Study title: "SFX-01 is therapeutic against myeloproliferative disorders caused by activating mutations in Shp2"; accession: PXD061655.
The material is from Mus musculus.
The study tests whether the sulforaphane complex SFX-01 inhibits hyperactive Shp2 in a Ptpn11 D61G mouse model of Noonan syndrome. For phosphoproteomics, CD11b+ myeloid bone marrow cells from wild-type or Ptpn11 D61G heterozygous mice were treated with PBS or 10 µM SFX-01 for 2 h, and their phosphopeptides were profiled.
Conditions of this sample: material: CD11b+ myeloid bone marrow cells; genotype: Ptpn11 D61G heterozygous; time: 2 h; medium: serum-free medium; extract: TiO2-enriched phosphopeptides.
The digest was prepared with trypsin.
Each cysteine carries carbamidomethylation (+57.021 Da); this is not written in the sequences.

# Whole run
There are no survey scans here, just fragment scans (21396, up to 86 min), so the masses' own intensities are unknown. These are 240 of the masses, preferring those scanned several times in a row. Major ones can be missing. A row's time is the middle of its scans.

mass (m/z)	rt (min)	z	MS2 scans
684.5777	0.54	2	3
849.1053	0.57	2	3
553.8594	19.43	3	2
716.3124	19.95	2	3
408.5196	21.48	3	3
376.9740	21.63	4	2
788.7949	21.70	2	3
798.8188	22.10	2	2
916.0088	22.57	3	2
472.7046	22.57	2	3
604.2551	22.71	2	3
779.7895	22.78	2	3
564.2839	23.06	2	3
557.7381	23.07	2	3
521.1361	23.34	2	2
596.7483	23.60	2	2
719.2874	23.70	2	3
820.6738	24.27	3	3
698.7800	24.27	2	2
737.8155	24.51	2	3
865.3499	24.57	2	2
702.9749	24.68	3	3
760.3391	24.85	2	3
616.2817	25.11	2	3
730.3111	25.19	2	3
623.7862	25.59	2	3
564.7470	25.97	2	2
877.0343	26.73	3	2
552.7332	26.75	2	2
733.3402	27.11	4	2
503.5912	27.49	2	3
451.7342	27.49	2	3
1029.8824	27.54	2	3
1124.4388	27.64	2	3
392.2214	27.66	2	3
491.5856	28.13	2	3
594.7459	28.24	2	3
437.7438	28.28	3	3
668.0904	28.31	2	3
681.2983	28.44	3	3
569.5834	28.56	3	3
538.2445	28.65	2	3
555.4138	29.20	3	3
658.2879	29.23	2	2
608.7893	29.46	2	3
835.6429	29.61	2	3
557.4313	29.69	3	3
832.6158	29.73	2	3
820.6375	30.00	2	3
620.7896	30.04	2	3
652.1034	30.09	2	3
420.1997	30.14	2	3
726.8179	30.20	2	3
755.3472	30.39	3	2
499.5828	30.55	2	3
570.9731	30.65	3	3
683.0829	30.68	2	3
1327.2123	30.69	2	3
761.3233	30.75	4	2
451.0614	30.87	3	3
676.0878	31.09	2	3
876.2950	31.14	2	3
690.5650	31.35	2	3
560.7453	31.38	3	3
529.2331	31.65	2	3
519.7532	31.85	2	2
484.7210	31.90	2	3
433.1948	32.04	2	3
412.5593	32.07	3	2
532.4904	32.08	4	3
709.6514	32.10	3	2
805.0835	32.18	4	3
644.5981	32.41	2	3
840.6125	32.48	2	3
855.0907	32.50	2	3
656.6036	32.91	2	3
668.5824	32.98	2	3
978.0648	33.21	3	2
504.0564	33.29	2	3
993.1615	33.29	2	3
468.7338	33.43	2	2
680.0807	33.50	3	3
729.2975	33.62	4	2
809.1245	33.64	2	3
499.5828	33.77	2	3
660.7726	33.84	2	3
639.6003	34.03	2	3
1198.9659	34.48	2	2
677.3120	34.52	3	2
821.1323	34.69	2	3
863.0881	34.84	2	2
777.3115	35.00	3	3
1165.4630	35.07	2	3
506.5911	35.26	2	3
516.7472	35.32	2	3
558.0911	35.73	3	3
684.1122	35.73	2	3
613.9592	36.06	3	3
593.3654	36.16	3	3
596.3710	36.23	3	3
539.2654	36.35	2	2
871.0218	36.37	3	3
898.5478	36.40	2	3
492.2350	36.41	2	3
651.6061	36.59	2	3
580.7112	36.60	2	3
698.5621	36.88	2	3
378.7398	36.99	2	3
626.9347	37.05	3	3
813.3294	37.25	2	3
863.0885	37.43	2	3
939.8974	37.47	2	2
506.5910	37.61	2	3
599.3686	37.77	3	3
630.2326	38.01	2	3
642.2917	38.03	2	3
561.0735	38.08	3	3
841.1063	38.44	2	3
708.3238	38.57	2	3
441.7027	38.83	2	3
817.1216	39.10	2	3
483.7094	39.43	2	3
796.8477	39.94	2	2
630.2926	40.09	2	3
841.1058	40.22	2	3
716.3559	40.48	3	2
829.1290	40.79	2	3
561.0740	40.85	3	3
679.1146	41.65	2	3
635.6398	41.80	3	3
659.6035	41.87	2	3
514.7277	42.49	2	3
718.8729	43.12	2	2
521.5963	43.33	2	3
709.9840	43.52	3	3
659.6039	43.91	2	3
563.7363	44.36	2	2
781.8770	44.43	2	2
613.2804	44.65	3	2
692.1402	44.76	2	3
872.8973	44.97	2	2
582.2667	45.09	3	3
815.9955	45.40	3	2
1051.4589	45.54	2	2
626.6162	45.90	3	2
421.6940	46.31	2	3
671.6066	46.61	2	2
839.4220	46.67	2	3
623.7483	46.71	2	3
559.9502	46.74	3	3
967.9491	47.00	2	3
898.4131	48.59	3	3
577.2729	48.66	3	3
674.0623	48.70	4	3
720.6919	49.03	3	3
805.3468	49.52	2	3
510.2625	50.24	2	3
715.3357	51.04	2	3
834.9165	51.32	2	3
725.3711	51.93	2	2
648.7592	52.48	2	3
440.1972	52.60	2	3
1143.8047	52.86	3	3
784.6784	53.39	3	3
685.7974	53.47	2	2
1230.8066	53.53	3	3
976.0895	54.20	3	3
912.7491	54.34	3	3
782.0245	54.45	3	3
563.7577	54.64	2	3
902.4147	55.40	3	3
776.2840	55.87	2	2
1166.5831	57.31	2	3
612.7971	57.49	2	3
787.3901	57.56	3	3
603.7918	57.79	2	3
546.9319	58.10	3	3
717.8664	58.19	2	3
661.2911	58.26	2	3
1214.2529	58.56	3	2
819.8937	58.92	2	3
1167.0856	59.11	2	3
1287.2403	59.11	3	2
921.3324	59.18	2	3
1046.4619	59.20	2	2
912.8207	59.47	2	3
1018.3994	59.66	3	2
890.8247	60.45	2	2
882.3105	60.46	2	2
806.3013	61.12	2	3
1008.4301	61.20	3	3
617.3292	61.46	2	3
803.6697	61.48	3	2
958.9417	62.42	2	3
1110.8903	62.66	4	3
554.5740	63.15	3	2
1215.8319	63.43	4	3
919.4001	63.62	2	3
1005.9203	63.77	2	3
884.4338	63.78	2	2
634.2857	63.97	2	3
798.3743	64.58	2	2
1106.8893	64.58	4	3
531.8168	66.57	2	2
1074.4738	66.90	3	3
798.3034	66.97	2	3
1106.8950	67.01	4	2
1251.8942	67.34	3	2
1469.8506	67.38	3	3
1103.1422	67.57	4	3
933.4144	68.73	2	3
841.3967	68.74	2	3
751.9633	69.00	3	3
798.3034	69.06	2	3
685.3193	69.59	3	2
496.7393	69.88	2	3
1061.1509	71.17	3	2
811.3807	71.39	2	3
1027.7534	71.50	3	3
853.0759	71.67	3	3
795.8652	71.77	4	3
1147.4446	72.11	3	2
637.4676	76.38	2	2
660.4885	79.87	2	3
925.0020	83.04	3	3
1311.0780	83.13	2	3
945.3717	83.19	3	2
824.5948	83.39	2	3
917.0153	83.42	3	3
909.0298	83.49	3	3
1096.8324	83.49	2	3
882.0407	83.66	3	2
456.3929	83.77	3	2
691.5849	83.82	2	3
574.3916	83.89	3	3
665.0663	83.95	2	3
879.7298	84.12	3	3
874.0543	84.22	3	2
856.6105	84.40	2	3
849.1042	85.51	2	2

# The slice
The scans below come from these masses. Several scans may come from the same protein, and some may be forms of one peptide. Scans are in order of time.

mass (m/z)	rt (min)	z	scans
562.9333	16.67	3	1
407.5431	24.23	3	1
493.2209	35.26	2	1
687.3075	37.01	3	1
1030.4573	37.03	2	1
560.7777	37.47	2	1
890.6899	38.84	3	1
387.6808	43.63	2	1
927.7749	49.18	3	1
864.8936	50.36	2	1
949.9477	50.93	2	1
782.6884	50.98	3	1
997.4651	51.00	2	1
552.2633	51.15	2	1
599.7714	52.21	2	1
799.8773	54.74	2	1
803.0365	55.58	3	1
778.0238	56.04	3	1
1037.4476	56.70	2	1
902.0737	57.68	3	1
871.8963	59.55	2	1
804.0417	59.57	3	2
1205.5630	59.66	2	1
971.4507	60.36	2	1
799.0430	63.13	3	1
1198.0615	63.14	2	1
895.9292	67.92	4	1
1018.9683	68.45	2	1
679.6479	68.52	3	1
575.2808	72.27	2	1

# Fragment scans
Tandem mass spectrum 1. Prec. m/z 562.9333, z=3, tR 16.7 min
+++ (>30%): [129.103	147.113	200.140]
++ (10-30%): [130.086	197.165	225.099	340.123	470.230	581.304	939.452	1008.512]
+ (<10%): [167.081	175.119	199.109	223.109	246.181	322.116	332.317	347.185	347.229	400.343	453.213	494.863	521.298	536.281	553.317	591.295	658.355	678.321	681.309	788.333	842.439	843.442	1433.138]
Identified fragments: y1-H2O (129.103) | y1-NH3 (130.086) | y1 (147.113) | y2 (246.181) | DSH-H2O internal (322.116) | DSH internal (340.123) | y3 (347.229) | IDSH internal (453.213) | y5 (521.298) | b5 (581.304) | y6 (658.355) | y8 (842.439) | y8 M+1 (843.442) | y10-H3PO4 (1008.512)
Match: KIDSHPS(ph)PSHSSTVK [very strong]

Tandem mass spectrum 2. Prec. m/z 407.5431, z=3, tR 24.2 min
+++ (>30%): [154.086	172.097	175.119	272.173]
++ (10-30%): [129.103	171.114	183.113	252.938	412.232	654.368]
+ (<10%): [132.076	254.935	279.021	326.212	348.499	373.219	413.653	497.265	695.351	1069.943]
Identified fragments: b2²⁺ (129.103) | y1 (175.119) | y2 (272.173)
Match: KKNPSNLS(ph)PR [weak]

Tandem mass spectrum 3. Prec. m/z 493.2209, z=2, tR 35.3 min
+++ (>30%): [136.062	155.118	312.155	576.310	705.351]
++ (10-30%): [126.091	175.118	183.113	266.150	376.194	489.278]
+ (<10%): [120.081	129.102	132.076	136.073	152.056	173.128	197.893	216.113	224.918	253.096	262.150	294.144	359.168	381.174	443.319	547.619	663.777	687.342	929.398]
Identified fragments: y1 (175.118) | b2-H3PO4 (183.113) | a2 (253.096) | y2 (262.150) | b3-H3PO4 (312.155) | y3-NH3 (359.168) | y3 (376.194) | y4 (489.278) | y5 (576.310) | y6-H2O (687.342) | y6 (705.351)
Match: S(ph)LESINSR [very strong]

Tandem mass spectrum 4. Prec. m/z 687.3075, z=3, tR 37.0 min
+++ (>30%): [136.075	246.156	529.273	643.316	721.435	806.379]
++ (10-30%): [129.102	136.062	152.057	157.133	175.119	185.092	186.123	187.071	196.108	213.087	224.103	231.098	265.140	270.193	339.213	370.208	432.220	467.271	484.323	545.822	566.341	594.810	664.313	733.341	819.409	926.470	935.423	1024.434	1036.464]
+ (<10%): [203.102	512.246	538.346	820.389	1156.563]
Identified fragments: imm. Y (136.075) | y1 (175.119) | GE internal (187.071) | ET-CO internal (203.102) | ET-H2O internal (213.087) | ET internal (231.098) | y2 (246.156) | y5²⁺ (265.140) | b2 (270.193) | b3-H3PO4 (339.213) | y4 (432.220) | b4-H3PO4 (467.271) | y5-NH3 (512.246) | y5 (529.273) | b5-H3PO4 (566.341) | y6 (643.316) | b5 (664.313) | b6-H2O (733.341) | y7 (806.379) | b9-H3PO4 (926.470) | y8 (935.423) | y9 (1036.464) | b11-H3PO4 (1156.563)
Match: RIS(ph)QVSSGETEYNPGEAR [very strong]

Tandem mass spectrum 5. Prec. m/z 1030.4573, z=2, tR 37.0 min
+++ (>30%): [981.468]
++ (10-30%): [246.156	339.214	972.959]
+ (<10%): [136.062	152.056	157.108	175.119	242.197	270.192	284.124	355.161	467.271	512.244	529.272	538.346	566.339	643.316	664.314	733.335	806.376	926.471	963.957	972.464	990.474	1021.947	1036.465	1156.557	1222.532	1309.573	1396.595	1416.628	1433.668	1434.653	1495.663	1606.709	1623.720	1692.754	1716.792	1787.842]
Same neutral mass as scan 4, at another charge and at about the same time. The peaks in common include that scan's b2, b5, y1, y2, y5, y6, y7 and y9.
Identified fragments: y1-H2O (157.108) | y1 (175.119) | a2 (242.197) | y2 (246.156) | b2 (270.192) | PGE internal (284.124) | b3-H3PO4 (339.214) | PGEA internal (355.161) | b4-H3PO4 (467.271) | y5-NH3 (512.244) | y5 (529.272) | b5-H3PO4 (566.339) | y6 (643.316) | b5 (664.314) | b6-H2O (733.335) | y7 (806.376) | b9-H3PO4 (926.471) | p-H3PO4²⁺ (981.468) | p-NH3²⁺ (1021.947) | y9 (1036.465) | b11-H3PO4 (1156.557) | y11 (1222.532) | y12 (1309.573) | y13 (1396.595) | b13-H3PO4 (1433.668) | y14 (1495.663) | y15-NH3 (1606.709) | y15 (1623.720) | y16-H3PO4 (1692.754) | b16-H3PO4 (1716.792)
Match: RIS(ph)QVSSGETEYNPGEAR [very strong]

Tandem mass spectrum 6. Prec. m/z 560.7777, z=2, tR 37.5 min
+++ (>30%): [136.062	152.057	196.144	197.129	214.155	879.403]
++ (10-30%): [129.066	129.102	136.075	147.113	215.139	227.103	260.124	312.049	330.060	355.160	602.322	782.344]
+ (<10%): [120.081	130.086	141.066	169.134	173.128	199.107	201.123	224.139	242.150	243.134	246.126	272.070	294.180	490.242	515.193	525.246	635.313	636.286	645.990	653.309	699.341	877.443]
Identified fragments: imm. F (120.081) | y1-H2O (129.102) | y1-NH3 (130.086) | y1 (147.113) | a2 (214.155) | b2-H2O (224.139) | b2 (242.150) | y2 (294.180) | PEQ internal (355.160) | PEQC internal (515.193) | y4 (525.246) | y5-NH3 (636.286) | y5 (653.309) | y6 (782.344) | y7 (879.403)
Match: QLPEQCAFK [very strong]

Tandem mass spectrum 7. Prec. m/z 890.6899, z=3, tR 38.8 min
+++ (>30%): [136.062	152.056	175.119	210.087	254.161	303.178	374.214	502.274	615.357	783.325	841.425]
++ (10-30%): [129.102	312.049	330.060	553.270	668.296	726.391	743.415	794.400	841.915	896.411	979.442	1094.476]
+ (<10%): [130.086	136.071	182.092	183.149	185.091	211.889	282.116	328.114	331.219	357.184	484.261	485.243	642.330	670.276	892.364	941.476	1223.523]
Identified fragments: y1 (175.119) | PS internal (185.091) | b2 (254.161) | y2 (303.178) | PDD internal (328.114) | y3-NH3 (357.184) | y3 (374.214) | y4-H2O (484.261) | y4-NH3 (485.243) | y4 (502.274) | b5 (553.270) | y5 (615.357) | b6 (668.296) | y6-NH3 (726.391) | y6 (743.415) | b7 (783.325) | b8 (896.411) | y8-CH4SO (941.476) | b9-H3PO4 (979.442) | b10-H3PO4 (1094.476) | b11-H3PO4 (1223.523)
Match: RPSPDDDLT(ph)DEDNDDM(ox)QLQAQR [very strong]

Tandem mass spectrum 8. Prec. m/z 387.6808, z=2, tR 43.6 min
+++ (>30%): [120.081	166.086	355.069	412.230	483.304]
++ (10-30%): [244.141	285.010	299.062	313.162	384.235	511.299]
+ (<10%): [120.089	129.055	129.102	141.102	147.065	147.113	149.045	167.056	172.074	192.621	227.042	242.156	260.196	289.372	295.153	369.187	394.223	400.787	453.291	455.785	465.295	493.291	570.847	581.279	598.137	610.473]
Identified fragments: none made
Match: not identified

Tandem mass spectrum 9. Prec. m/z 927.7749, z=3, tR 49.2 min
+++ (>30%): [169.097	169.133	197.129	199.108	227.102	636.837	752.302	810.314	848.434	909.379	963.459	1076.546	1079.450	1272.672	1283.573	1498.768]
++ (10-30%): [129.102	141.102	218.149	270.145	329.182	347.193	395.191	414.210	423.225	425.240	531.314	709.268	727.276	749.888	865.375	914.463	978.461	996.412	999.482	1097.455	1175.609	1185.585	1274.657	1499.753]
Identified fragments: y1-H2O (129.102) | PA-CO internal (141.102) | PA internal (169.097) | PV-CO internal (169.133) | PV internal (197.129) | TP internal (199.108) | y2 (218.149) | PE internal (227.102) | TPA internal (270.145) | y3-H2O (329.182) | y3 (347.193) | PAPE internal (395.191) | b4-H3PO4 (414.210) | PEPV internal (423.225) | PVID internal (425.240) | y5 (531.314) | y12²⁺ (636.837) | b6-H2O (709.268) | b6 (727.276) | y14²⁺ (749.888) | b7-H2O (810.314) | y8 (848.434) | b8-H2O (909.379) | y9 (963.459) | b9-H2O (996.412) | y10 (1076.546) | b10-H2O (1097.455) | y11 (1175.609) | b12-H3PO4 (1185.585) | y12 (1272.672) | b12 (1283.573) | y14 (1498.768)
Match: RSS(ph)TSQTVSTPAPEPVIDSTEAIEAK [very weak]; else RS(ph)STSQTVSTPAPEPVIDSTEAIEAK [very weak]; else RSST(ph)SQTVSTPAPEPVIDSTEAIEAK [very weak]; else RSSTS(ph)QTVSTPAPEPVIDSTEAIEAK [very weak]
Same sequence; the site is what is uncertain.

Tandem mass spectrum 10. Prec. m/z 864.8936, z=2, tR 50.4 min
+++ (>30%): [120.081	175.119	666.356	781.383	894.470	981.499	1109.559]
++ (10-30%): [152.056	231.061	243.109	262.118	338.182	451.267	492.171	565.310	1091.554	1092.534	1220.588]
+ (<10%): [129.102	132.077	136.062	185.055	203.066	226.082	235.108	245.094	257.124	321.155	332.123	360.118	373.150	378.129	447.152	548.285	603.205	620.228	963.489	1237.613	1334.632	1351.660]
Identified fragments: imm. F (120.081) | y1 (175.119) | a2 (203.066) | b2 (231.061) | NQ internal (243.109) | QQ internal (257.124) | FN internal (262.118) | y2-NH3 (321.155) | y2 (338.182) | b3-H2O (360.118) | b3 (378.129) | y3 (451.267) | b4 (492.171) | y4-NH3 (548.285) | y4 (565.310) | b5-NH3 (603.205) | b5 (620.228) | y5 (666.356) | y6 (781.383) | y7 (894.470) | y8-H2O (963.489) | y8 (981.499) | y9-H2O (1091.554) | y9-NH3 (1092.534) | y9 (1109.559) | y10-NH3 (1220.588) | y10 (1237.613) | y11-NH3 (1334.632) | y11 (1351.660)
Match: DDFNQQSLDTNLYR [very strong]

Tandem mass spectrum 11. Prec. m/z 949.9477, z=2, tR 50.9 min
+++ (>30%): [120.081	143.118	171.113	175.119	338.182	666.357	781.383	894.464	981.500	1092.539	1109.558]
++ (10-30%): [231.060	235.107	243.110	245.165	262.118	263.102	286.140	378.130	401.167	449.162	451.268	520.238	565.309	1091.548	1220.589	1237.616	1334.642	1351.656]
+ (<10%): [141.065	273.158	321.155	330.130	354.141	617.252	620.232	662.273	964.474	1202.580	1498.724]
Against scan 10, the neutral mass is about 170.11 Da heavier. Recurring here: scan 10's y4, y5, y6, y7, y8, y9, y10 and y11. Shifted by that mass: that scan's b2 to 401.167 (b4 here), b4 to 662.273 (b6 here).
Identified fragments: imm. F (120.081) | a2 (143.118) | b2 (171.113) | y1 (175.119) | DD internal (231.060) | DF-CO internal (235.107) | NQ internal (243.110) | FN internal (262.118) | DF internal (263.102) | b3 (286.140) | y2-NH3 (321.155) | VDD internal (330.130) | y2 (338.182) | DDF internal (378.130) | b4 (401.167) | y3 (451.268) | y4 (565.309) | b6 (662.273) | y5 (666.357) | y6 (781.383) | y7 (894.464) | y8-NH3 (964.474) | y8 (981.500) | y9-H2O (1091.548) | y9-NH3 (1092.539) | y9 (1109.558) | y10-NH3 (1220.589) | y10 (1237.616) | y11-NH3 (1334.642) | y11 (1351.656) | y12 (1498.724)
Match: AVDDFNQQSLDTNLYR [very strong]

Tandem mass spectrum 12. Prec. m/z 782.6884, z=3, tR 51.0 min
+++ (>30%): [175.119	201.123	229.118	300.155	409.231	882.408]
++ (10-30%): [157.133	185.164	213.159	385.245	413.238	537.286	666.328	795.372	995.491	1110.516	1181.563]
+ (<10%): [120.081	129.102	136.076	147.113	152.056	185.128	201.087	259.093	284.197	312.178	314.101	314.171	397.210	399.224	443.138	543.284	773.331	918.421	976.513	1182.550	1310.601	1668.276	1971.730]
Identified fragments: AI-CO internal (157.133) | y1 (175.119) | AI internal (185.128) | IV-CO internal (185.164) | EA internal (201.087) | a2 (201.123) | IV internal (213.159) | b2 (229.118) | EE internal (259.093) | AIV internal (284.197) | b3 (300.155) | y2 (312.178) | EAI internal (314.171) | a4 (385.245) | y3 (409.231) | b4 (413.238) | y4 (537.286) | y5 (666.328) | y6 (795.372) | y7 (882.408) | y16-H3PO4²⁺ (918.421) | y8 (995.491) | y9 (1110.516) | y10 (1181.563) | y11 (1310.601)
Match: VEAIVIS(ph)DEEADLSEEQPHR [very strong]

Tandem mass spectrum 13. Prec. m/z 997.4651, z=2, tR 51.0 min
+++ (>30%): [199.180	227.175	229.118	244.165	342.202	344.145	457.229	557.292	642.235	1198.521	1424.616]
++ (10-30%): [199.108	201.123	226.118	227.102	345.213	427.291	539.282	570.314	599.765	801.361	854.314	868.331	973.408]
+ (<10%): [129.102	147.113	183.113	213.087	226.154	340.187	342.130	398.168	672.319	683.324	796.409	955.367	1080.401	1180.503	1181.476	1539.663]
Identified fragments: y1-H2O (129.102) | y1 (147.113) | TP internal (199.108) | a2 (199.180) | LD-CO internal (201.123) | DP internal (213.087) | PQ internal (226.118) | y2-H2O (226.154) | PE internal (227.102) | b2 (227.175) | LD internal (229.118) | y2 (244.165) | DPE internal (342.130) | b3 (342.202) | DLD internal (344.145) | y3 (345.213) | PQGD internal (398.168) | LDLD internal (457.229) | y5-H2O (539.282) | y5 (557.292) | b5 (570.314) | y11²⁺ (599.765) | PQGDED internal (642.235) | y6 (672.319) | b7 (796.409) | y7 (801.361) | y9 (973.408) | y11-H2O (1180.503) | y11 (1198.521) | y13 (1424.616)
Match: LLDLDPEPQGDEDPDTPK [very strong]

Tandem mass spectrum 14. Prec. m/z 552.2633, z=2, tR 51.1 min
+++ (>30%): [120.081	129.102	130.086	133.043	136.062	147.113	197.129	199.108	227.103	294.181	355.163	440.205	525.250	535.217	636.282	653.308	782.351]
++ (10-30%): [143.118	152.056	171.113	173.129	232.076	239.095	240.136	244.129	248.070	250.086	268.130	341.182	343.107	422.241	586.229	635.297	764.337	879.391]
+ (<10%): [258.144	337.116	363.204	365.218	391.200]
Compared with scan 6, the neutral mass is about 17.03 Da lighter. Shared peaks include scan 6's y1, y2, y4, y5 and y6.
Identified fragments: imm. F (120.081) | y1-H2O (129.102) | y1-NH3 (130.086) | imm. C(cam) (133.043) | y1 (147.113) | a2 (197.129) | PE-CO internal (199.108) | PE internal (227.103) | CA internal (232.076) | y2 (294.181) | PEQ internal (355.163) | y3 (365.218) | y7²⁺ (440.205) | y4 (525.250) | PEQCA internal (586.229) | y5-NH3 (636.282) | y5 (653.308) | y6-H2O (764.337) | y6 (782.351)
Match: (pyro)-QLPEQCAFK [very strong]

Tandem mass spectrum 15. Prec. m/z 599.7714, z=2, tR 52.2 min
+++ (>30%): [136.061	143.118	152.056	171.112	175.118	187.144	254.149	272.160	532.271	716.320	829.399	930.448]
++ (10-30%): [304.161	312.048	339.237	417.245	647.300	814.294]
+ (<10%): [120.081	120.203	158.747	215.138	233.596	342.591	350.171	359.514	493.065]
Identified fragments: a2 (143.118) | b2 (171.112) | y1 (175.118) | LT-CO internal (187.144) | LT internal (215.138) | b3-H2O (254.149) | b3 (272.160) | y2 (304.161) | y3 (417.245) | y4 (532.271) | y5 (647.300) | y6-H3PO4 (716.320) | y6 (814.294) | y7-H3PO4 (829.399) | y8-H3PO4 (930.448)
Match: GLTLS(ph)DDLER [very strong]

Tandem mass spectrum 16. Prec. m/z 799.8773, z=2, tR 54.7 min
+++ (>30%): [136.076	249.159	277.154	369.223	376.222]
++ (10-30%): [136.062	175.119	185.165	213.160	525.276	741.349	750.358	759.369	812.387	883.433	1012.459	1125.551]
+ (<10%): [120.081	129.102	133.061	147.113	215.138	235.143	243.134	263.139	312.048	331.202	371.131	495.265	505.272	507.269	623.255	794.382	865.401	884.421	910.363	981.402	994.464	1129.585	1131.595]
Identified fragments: imm. Y (136.076) | y1 (175.119) | VL-CO internal (185.165) | VL internal (213.160) | LE-CO internal (215.138) | YV-CO internal (235.143) | LE internal (243.134) | a2 (249.159) | YV internal (263.139) | b2 (277.154) | y3 (369.223) | b3 (376.222) | y5-H3PO4 (525.276) | y5 (623.255) | y7-H3PO4 (741.349) | y8-H3PO4 (812.387) | y9-H3PO4 (883.433) | y8 (910.363) | y9 (981.402) | y10-H3PO4 (1012.459) | y11-H3PO4 (1125.551)
Match: LYVLEAATDSS(ph)PPR [moderate]; else LYVLEAATDS(ph)SPPR [very weak]
Same sequence; the site is what is uncertain.

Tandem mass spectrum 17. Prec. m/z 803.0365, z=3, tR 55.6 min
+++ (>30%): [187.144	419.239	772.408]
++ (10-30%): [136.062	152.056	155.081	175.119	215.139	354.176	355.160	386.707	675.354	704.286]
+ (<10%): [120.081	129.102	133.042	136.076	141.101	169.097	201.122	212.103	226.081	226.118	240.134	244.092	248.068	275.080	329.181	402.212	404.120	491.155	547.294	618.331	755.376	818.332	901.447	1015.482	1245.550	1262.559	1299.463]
Identified fragments: imm. F (120.081) | imm. C(cam) (133.042) | PA-CO internal (141.101) | PG internal (155.081) | PA internal (169.097) | y1 (175.119) | a2 (187.144) | IS internal (201.122) | NP internal (212.103) | b2 (215.139) | NE-H2O internal (226.081) | QP internal (226.118) | PAA internal (240.134) | NE internal (244.092) | SC internal (248.068) | CN internal (275.080) | b3 (329.181) | NPAA internal (354.176) | PAAD internal (355.160) | y7²⁺ (386.707) | y3-NH3 (402.212) | CNE internal (404.120) | y3 (419.239) | SCNE internal (491.155) | y4 (547.294) | y5 (618.331) | y6 (675.354) | y7-NH3 (755.376) | y7 (772.408) | y8 (901.447) | y9 (1015.482) | y11-NH3 (1245.550) | y11 (1262.559)
Match: TLNPAADSFDISCNEPGAQPFR [very strong]

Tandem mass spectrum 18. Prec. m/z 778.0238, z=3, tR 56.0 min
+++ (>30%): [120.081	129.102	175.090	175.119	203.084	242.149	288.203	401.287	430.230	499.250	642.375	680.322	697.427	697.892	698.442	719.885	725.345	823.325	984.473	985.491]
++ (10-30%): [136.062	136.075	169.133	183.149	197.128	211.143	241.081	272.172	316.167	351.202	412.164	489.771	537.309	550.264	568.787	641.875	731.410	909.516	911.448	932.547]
Identified fragments: imm. F (120.081) | y1-H2O (129.102) | a2 (175.090) | b2 (203.084) | b3 (316.167) | y7²⁺ (412.164) | y4 (430.230) | y5-H3PO4 (499.250) | y7-H3PO4 (725.345) | y7 (823.325) | y9-H3PO4 (911.448)
Match: MAIQVDKFNFESVPES(ph)PGEK [strong]

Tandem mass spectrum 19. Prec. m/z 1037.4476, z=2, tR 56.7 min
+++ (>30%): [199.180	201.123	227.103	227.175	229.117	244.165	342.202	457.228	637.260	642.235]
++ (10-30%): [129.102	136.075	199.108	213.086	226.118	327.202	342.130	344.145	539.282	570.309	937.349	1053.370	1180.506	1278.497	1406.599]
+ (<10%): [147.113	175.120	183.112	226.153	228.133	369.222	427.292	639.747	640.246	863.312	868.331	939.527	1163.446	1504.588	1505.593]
Relative to scan 13, the neutral mass is about 79.96 Da heavier. Shared peaks include scan 13's b2, b3, b5, y1 and y2. Moved by the same mass, divided by the ion's charge: scan 13's y5 to 637.260, y9 to 1053.370, y11 to 1278.497, y11²⁺ to 639.747, y13 to 1504.588.
Identified fragments: y1-H2O (129.102) | y1 (147.113) | PE-CO internal (199.108) | a2 (199.180) | LD-CO internal (201.123) | DP internal (213.086) | PQ internal (226.118) | y2-H2O (226.153) | PE internal (227.103) | b2 (227.175) | LD internal (229.117) | y2 (244.165) | y3-H3PO4 (327.202) | DPE internal (342.130) | b3 (342.202) | DLD internal (344.145) | LDLD internal (457.228) | y5-H3PO4 (539.282) | b5 (570.309) | y5 (637.260) | y11²⁺ (639.747) | y11²⁺ M+1 (640.246) | PQGDED internal (642.235) | y7-H2O (863.312) | y9 (1053.370) | y11-H3PO4 (1180.506) | y11 (1278.497) | y13-H3PO4 (1406.599) | y13 (1504.588) | y13 M+1 (1505.593)
Match: LLDLDPEPQGDEDPDT(ph)PK [very strong]

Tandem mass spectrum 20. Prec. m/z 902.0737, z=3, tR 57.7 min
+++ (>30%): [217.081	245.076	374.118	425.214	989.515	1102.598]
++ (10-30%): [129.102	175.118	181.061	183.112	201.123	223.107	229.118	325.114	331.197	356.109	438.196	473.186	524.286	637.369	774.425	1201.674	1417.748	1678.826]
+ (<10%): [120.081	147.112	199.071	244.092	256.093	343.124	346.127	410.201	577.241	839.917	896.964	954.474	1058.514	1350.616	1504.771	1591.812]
Identified fragments: y1 (175.118) | IS-H2O internal (183.112) | IS internal (201.123) | a2 (217.081) | EV internal (229.118) | b2 (245.076) | a3 (346.127) | b3-H2O (356.109) | b3 (374.118) | y3 (425.214) | b4 (473.186) | y4 (524.286) | y5 (637.369) | y6 (774.425) | y15²⁺ (839.917) | y8 (989.515) | y9 (1102.598) | y10 (1201.674) | y12 (1417.748) | y13 (1504.771) | y14 (1591.812) | y15 (1678.826)
Match: DEEVSS(ph)ADISSSSEVISQHLVSYR [moderate]; else DEEVS(ph)SADISSSSEVISQHLVSYR [very weak]
Same sequence; the site is what is uncertain.

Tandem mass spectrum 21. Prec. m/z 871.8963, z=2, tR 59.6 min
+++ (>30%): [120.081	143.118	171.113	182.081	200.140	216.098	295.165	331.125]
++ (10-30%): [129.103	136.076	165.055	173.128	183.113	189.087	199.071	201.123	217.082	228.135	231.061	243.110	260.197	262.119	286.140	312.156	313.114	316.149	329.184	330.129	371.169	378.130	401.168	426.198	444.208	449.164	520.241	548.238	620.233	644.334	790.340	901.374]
Compared with scan 11, this peptide measures about 156.10 Da lighter. Shared peaks include that scan's b2, b3 and b4. Shifted by that mass: that scan's y2 to 182.081 (y1 here), y3 to 295.165 (y2 here).
Identified fragments: imm. F (120.081) | imm. Y (136.076) | a2 (143.118) | b2 (171.113) | SL-CO internal (173.128) | y1 (182.081) | SL-H2O internal (183.113) | DT-CO internal (189.087) | DT-H2O internal (199.071) | NL-CO internal (200.140) | SL internal (201.123) | QS internal (216.098) | DT internal (217.082) | NL internal (228.135) | DD internal (231.061) | NQ internal (243.110) | FN internal (262.119) | b3 (286.140) | y2 (295.165) | DTN-H2O internal (313.114) | SLD internal (316.149) | QSL internal (329.184) | VDD internal (330.129) | DTN internal (331.125) | NQQ internal (371.169) | DDF internal (378.130) | b4 (401.168) | QSLD internal (444.208) | a5 (520.241) | b5 (548.238) | b7 (790.340) | b8-NH3 (901.374)
Match: AVDDFNQQSLDTNLY [very strong]

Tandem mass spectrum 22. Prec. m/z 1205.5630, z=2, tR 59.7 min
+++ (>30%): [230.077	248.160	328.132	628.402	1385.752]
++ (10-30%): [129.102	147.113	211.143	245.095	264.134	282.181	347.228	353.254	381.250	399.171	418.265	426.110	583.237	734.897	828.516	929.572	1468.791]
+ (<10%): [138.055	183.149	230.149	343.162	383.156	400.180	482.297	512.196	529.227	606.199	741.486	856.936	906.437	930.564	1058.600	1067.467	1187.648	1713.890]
Identified fragments: y1-H2O (129.102) | y1 (147.113) | LP-CO internal (183.149) | LP internal (211.143) | b2 (230.077) | y2-H2O (230.149) | PM(ox) internal (245.095) | y2 (248.160) | PLA internal (282.181) | b3 (343.162) | y3 (347.228) | PLAV internal (381.250) | b4-NH3 (383.156) | b4 (400.180) | y4 (418.265) | PM(ox)T(ph) internal (426.110) | PLAVT internal (482.297) | b5-NH3 (512.196) | b5 (529.227) | b6-NH3 (583.237) | y6 (628.402) | y14-H3PO4²⁺ (734.897) | y7 (741.486) | y8 (828.516) | y16-H3PO4²⁺ (856.936) | y9 (929.572) | y10 (1058.600) | y11 (1187.648) | y13 (1385.752) | y14-H3PO4 (1468.791)
Match: DNLGEAPM(ox)T(ph)PTEETSLPLAVTK [very strong]

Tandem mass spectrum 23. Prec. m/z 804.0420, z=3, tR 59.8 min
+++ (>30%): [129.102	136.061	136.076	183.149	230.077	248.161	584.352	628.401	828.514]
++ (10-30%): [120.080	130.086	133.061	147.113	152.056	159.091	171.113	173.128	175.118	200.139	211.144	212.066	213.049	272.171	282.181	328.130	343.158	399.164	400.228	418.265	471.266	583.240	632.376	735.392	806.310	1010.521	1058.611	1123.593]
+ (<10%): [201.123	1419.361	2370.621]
Same neutral mass as scan 22, at another charge and at about the same time. Shared peaks include scan 22's b2, b3, y1, y2, y4, y6, y8 and y10.
Identified fragments: y1-H2O (129.102) | y1-NH3 (130.086) | y1 (147.113) | LG internal (171.113) | LP-CO internal (183.149) | y4-NH3²⁺ (201.123) | LP internal (211.144) | b2-H2O (212.066) | b2-NH3 (213.049) | b2 (230.077) | y2 (248.161) | PLA internal (282.181) | b3 (343.158) | y4 (418.265) | b6-NH3 (583.240) | y6 (628.401) | y8 (828.514) | y10 (1058.611)
Match: DNLGEAPM(ox)T(ph)PTEETSLPLAVTK [moderate]; else DNLGEAPM(ox)TPT(ph)EETSLPLAVTK [very weak]
Same sequence; the site is what is uncertain.

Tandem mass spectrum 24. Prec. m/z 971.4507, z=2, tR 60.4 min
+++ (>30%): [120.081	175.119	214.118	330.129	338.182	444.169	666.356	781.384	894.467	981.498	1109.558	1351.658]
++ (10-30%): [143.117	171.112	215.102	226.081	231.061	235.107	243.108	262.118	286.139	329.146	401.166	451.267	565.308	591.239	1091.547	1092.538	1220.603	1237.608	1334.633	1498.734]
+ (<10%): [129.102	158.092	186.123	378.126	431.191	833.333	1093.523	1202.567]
Relative to scan 11, the neutral mass is about 43.01 Da heavier. The peaks in common include scan 11's y5, y6, y7, y8, y9, y10, y11 and y12. Shifted by that mass: that scan's b2 to 214.118, b3 to 329.146, b4 to 444.169.
Identified fragments: imm. F (120.081) | y1-NH3 (158.092) | y1 (175.119) | a2 (186.123) | b2 (214.118) | VD internal (215.102) | DD internal (231.061) | NQ internal (243.108) | FN internal (262.118) | b3 (329.146) | VDD internal (330.129) | y2 (338.182) | DDF internal (378.126) | b4 (444.169) | y3 (451.267) | y4 (565.308) | b5 (591.239) | y5 (666.356) | y6 (781.384) | b7 (833.333) | y7 (894.467) | y8 (981.498) | y9-H2O (1091.547) | y9-NH3 (1092.538) | y9 (1109.558) | y10 (1237.608) | y11-NH3 (1334.633) | y11 (1351.658) | y12 (1498.734)
Match: (carb)-AVDDFNQQSLDTNLYR [strong]

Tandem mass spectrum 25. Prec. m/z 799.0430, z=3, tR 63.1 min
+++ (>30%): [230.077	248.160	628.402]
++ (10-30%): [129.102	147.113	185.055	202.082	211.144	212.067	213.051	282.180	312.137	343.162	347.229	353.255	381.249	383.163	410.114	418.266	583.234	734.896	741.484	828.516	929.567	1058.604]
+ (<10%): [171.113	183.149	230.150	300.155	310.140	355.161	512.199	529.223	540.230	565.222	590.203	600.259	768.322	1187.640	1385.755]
Identified fragments: y1-H2O (129.102) | y1 (147.113) | LG internal (171.113) | LP-CO internal (183.149) | a2 (202.082) | LP internal (211.144) | b2-H2O (212.067) | b2-NH3 (213.051) | b2 (230.077) | y2-H2O (230.150) | y2 (248.160) | PLA internal (282.180) | LGE internal (300.155) | b3 (343.162) | y3 (347.229) | GEAP internal (355.161) | PLAV internal (381.249) | b4-NH3 (383.163) | PMT(ph) internal (410.114) | y4 (418.266) | b5-NH3 (512.199) | b5 (529.223) | b6-NH3 (583.234) | b6 (600.259) | y6 (628.402) | y14-H3PO4²⁺ (734.896) | y7 (741.484) | y8 (828.516) | y9 (929.567) | y10 (1058.604) | y11 (1187.640) | y13 (1385.755)
Match: DNLGEAPMT(ph)PTEETSLPLAVTK isolated at M+1 [very strong]

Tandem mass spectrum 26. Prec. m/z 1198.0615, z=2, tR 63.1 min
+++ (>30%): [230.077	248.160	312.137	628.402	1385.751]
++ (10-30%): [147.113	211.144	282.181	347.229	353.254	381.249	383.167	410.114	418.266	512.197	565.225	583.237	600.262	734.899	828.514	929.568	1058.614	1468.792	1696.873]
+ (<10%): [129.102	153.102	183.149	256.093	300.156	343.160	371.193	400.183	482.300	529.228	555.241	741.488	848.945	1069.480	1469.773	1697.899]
Identified fragments: y1-H2O (129.102) | y1 (147.113) | LP-CO internal (183.149) | LP internal (211.144) | b2 (230.077) | y2 (248.160) | PLA internal (282.181) | LGE internal (300.156) | b3 (343.160) | y3 (347.229) | LGEA internal (371.193) | PLAV internal (381.249) | b4 (400.183) | PMT(ph) internal (410.114) | y4 (418.266) | PLAVT internal (482.300) | b5-NH3 (512.197) | b5 (529.228) | b6-NH3 (583.237) | b6 (600.262) | y6 (628.402) | y14-H3PO4²⁺ (734.899) | y7 (741.488) | y8 (828.514) | y16-H3PO4²⁺ (848.945) | y9 (929.568) | y10 (1058.614) | y13 (1385.751) | y14-H3PO4 (1468.792) | y16-H3PO4 (1696.873)
Match: DNLGEAPMT(ph)PTEETSLPLAVTK isolated at M+1 [very strong]

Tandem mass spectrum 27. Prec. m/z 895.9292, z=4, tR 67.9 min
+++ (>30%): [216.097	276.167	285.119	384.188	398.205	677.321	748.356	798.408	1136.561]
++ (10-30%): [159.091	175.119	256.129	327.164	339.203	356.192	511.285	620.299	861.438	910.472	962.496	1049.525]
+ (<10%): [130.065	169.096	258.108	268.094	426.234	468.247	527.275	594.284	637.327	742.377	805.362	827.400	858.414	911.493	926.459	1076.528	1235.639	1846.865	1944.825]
Identified fragments: imm. W (159.091) | PA internal (169.096) | y1 (175.119) | b2 (216.097) | PAS internal (256.129) | QE internal (258.108) | y2 (276.167) | b3-H3PO4 (285.119) | PLQ internal (339.203) | b4-H3PO4 (384.188) | PGLGT internal (426.234) | PLQE internal (468.247) | y5 (620.299) | y6 (677.321) | y7 (748.356) | y8 (861.438) | b10-H3PO4 (910.472) | y9 (962.496) | y10 (1049.525) | y11 (1136.561)
Match: SQS(ph)VPASTGLGWGPGLGTPLQEGSVSSTLAGTQDTR isolated at M+1 [weak]; else SQSVPAS(ph)TGLGWGPGLGTPLQEGSVSSTLAGTQDTR isolated at M+1 [very weak]; else SQSVPASTGLGWGPGLGT(ph)PLQEGSVSSTLAGTQDTR isolated at M+1 [very weak]; else SQSVPAST(ph)GLGWGPGLGTPLQEGSVSSTLAGTQDTR isolated at M+1 [very weak]
Same sequence; the site is what is uncertain.

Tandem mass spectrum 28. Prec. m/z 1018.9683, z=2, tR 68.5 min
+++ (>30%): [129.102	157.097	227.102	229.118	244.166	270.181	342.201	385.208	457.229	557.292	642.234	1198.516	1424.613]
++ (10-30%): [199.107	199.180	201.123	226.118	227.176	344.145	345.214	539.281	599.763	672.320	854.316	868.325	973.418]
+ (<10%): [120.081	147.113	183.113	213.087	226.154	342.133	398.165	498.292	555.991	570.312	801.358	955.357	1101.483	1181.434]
Against scan 13, the neutral mass is about 43.01 Da heavier. Recurring here: scan 13's y3, y5, y6, y7, y9, y11, y11²⁺ and y13. Moved by the same mass: scan 13's b2 to 270.181, b3 to 385.208.
Identified fragments: a1 (129.102) | y1 (147.113) | b1 (157.097) | TP internal (199.107) | LD-CO internal (201.123) | DP internal (213.087) | PQ internal (226.118) | y2-H2O (226.154) | PE internal (227.102) | LD internal (229.118) | y2 (244.166) | b2 (270.181) | LDL internal (342.201) | DLD internal (344.145) | y3 (345.214) | b3 (385.208) | PQGD internal (398.165) | LDLD internal (457.229) | b4 (498.292) | y5-H2O (539.281) | y5 (557.292) | y11²⁺ (599.763) | PQGDED internal (642.234) | y6 (672.320) | y7 (801.358) | y9 (973.418) | y11 (1198.516) | y13 (1424.613)
Match: (carb)-LLDLDPEPQGDEDPDTPK [strong]

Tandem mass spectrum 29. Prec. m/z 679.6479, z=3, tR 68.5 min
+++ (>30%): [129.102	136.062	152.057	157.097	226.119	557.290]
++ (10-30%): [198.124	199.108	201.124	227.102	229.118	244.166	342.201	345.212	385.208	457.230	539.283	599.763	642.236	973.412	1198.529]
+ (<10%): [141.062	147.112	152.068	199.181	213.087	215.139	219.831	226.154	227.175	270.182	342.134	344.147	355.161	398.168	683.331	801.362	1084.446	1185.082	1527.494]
Same neutral mass as scan 28, in a different charge state and at about the same time. Recurring here: that scan's y1, y2, y3, y5, y7, y9, y11 and y11²⁺.
Identified fragments: a1 (129.102) | y1 (147.112) | b1 (157.097) | PQ-CO internal (198.124) | TP internal (199.108) | LD-CO internal (201.124) | DP internal (213.087) | PQ internal (226.119) | y2-H2O (226.154) | PE internal (227.102) | LD internal (229.118) | y2 (244.166) | b2 (270.182) | LDL internal (342.201) | DLD internal (344.147) | y3 (345.212) | EPQ internal (355.161) | b3 (385.208) | PQGD internal (398.168) | LDLD internal (457.230) | y5-H2O (539.283) | y5 (557.290) | y11²⁺ (599.763) | PQGDED internal (642.236) | y7 (801.362) | y9 (973.412) | y10-NH3 (1084.446) | y11 (1198.529)
Match: (carb)-LLDLDPEPQGDEDPDTPK [strong]

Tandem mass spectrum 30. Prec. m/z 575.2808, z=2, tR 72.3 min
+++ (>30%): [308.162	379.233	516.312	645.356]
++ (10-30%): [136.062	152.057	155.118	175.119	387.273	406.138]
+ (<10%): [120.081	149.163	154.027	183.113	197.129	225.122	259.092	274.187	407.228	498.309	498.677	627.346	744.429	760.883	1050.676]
Identified fragments: y1 (175.119) | a2 (197.129) | b2 (225.122) | EE internal (259.092) | y2 (274.187) | b3-H3PO4 (308.162) | y3 (387.273) | b3 (406.138) | b4-H3PO4 (407.228) | y4-H2O (498.309) | y4 (516.312) | y5-H2O (627.346) | y5 (645.356) | y6 (744.429)
Match: (pyro)-QIT(ph)VEELVR [very strong]

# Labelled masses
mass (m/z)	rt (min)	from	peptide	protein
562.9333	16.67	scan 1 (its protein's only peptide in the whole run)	KIDSHPS(ph)PSHSSTVK	Thoc2 (rests on one peptide)
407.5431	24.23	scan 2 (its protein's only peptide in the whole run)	KKNPSNLS(ph)PR (uncertain)	L3mbtl1, if the peptide is right (rests on one peptide)
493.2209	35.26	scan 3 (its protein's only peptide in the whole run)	S(ph)LESINSR	Rpl30 (rests on one peptide)
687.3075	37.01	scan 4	RIS(ph)QVSSGETEYNPGEAR	Nbeal2
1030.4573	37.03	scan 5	RIS(ph)QVSSGETEYNPGEAR	Nbeal2
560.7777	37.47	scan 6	QLPEQCAFK	Camp
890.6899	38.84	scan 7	RPSPDDDLT(ph)DEDNDDM(ox)QLQAQR	Nedd4
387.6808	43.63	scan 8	unknown	-
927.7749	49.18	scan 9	RSS(ph)TSQTVSTPAPEPVIDSTEAIEAK (site uncertain)	Tpr
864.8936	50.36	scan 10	DDFNQQSLDTNLYR	Camp
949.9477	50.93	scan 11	AVDDFNQQSLDTNLYR	Camp
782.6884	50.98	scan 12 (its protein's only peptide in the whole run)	VEAIVIS(ph)DEEADLSEEQPHR	Zbtb3 (rests on one peptide)
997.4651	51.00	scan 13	LLDLDPEPQGDEDPDTPK	Camp
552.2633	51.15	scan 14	(pyro)-QLPEQCAFK	Camp
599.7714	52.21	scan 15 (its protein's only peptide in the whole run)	GLTLS(ph)DDLER	Eif5 (rests on one peptide)
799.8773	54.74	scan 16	LYVLEAATDSS(ph)PPR (site uncertain)	Nbeal2
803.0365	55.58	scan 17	TLNPAADSFDISCNEPGAQPFR	Camp
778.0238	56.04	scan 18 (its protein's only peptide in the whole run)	MAIQVDKFNFESVPES(ph)PGEK	Trappc9 (rests on one peptide)
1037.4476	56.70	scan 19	LLDLDPEPQGDEDPDT(ph)PK	Camp
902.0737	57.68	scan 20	DEEVSS(ph)ADISSSSEVISQHLVSYR (site uncertain)	Tpr
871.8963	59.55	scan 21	AVDDFNQQSLDTNLY	Camp
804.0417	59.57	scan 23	DNLGEAPM(ox)T(ph)PTEETSLPLAVTK (site uncertain)	Nbeal2
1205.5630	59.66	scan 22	DNLGEAPM(ox)T(ph)PTEETSLPLAVTK	Nbeal2
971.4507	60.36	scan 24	(carb)-AVDDFNQQSLDTNLYR	Camp
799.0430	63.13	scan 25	DNLGEAPMT(ph)PTEETSLPLAVTK isolated at M+1	Nbeal2
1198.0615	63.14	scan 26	DNLGEAPMT(ph)PTEETSLPLAVTK isolated at M+1	Nbeal2
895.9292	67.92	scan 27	SQS(ph)VPASTGLGWGPGLGTPLQEGSVSSTLAGTQDTR isolated at M+1 (site uncertain)	Nbeal2
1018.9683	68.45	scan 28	(carb)-LLDLDPEPQGDEDPDTPK	Camp
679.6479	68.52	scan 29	(carb)-LLDLDPEPQGDEDPDTPK	Camp
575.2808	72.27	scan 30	(pyro)-QIT(ph)VEELVR	Plec

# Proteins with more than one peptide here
- Scans 4, 5, 16, 22, 23, 25, 26 and 27: 4 peptides of Neurobeachin-like protein 2 (Nbeal2, Q6ZQA0). These scans cover residues 756-791, 1287-1300, 1847-1868 and 2725-2742 of its 2742 residues.
- Scans 6, 10, 11, 13, 14, 17, 19, 21, 24, 28 and 29: 6 peptides of Cathelicidin antimicrobial peptide (Camp, P51437). These scans cover residues 39-72, 89-97 and 110-131 of its 172 residues.
- Scans 9 and 20: 2 peptides of Nucleoprotein TPR (Tpr, F6ZDS4). These scans cover residues 592-615 and 718-743 of its 2431 residues.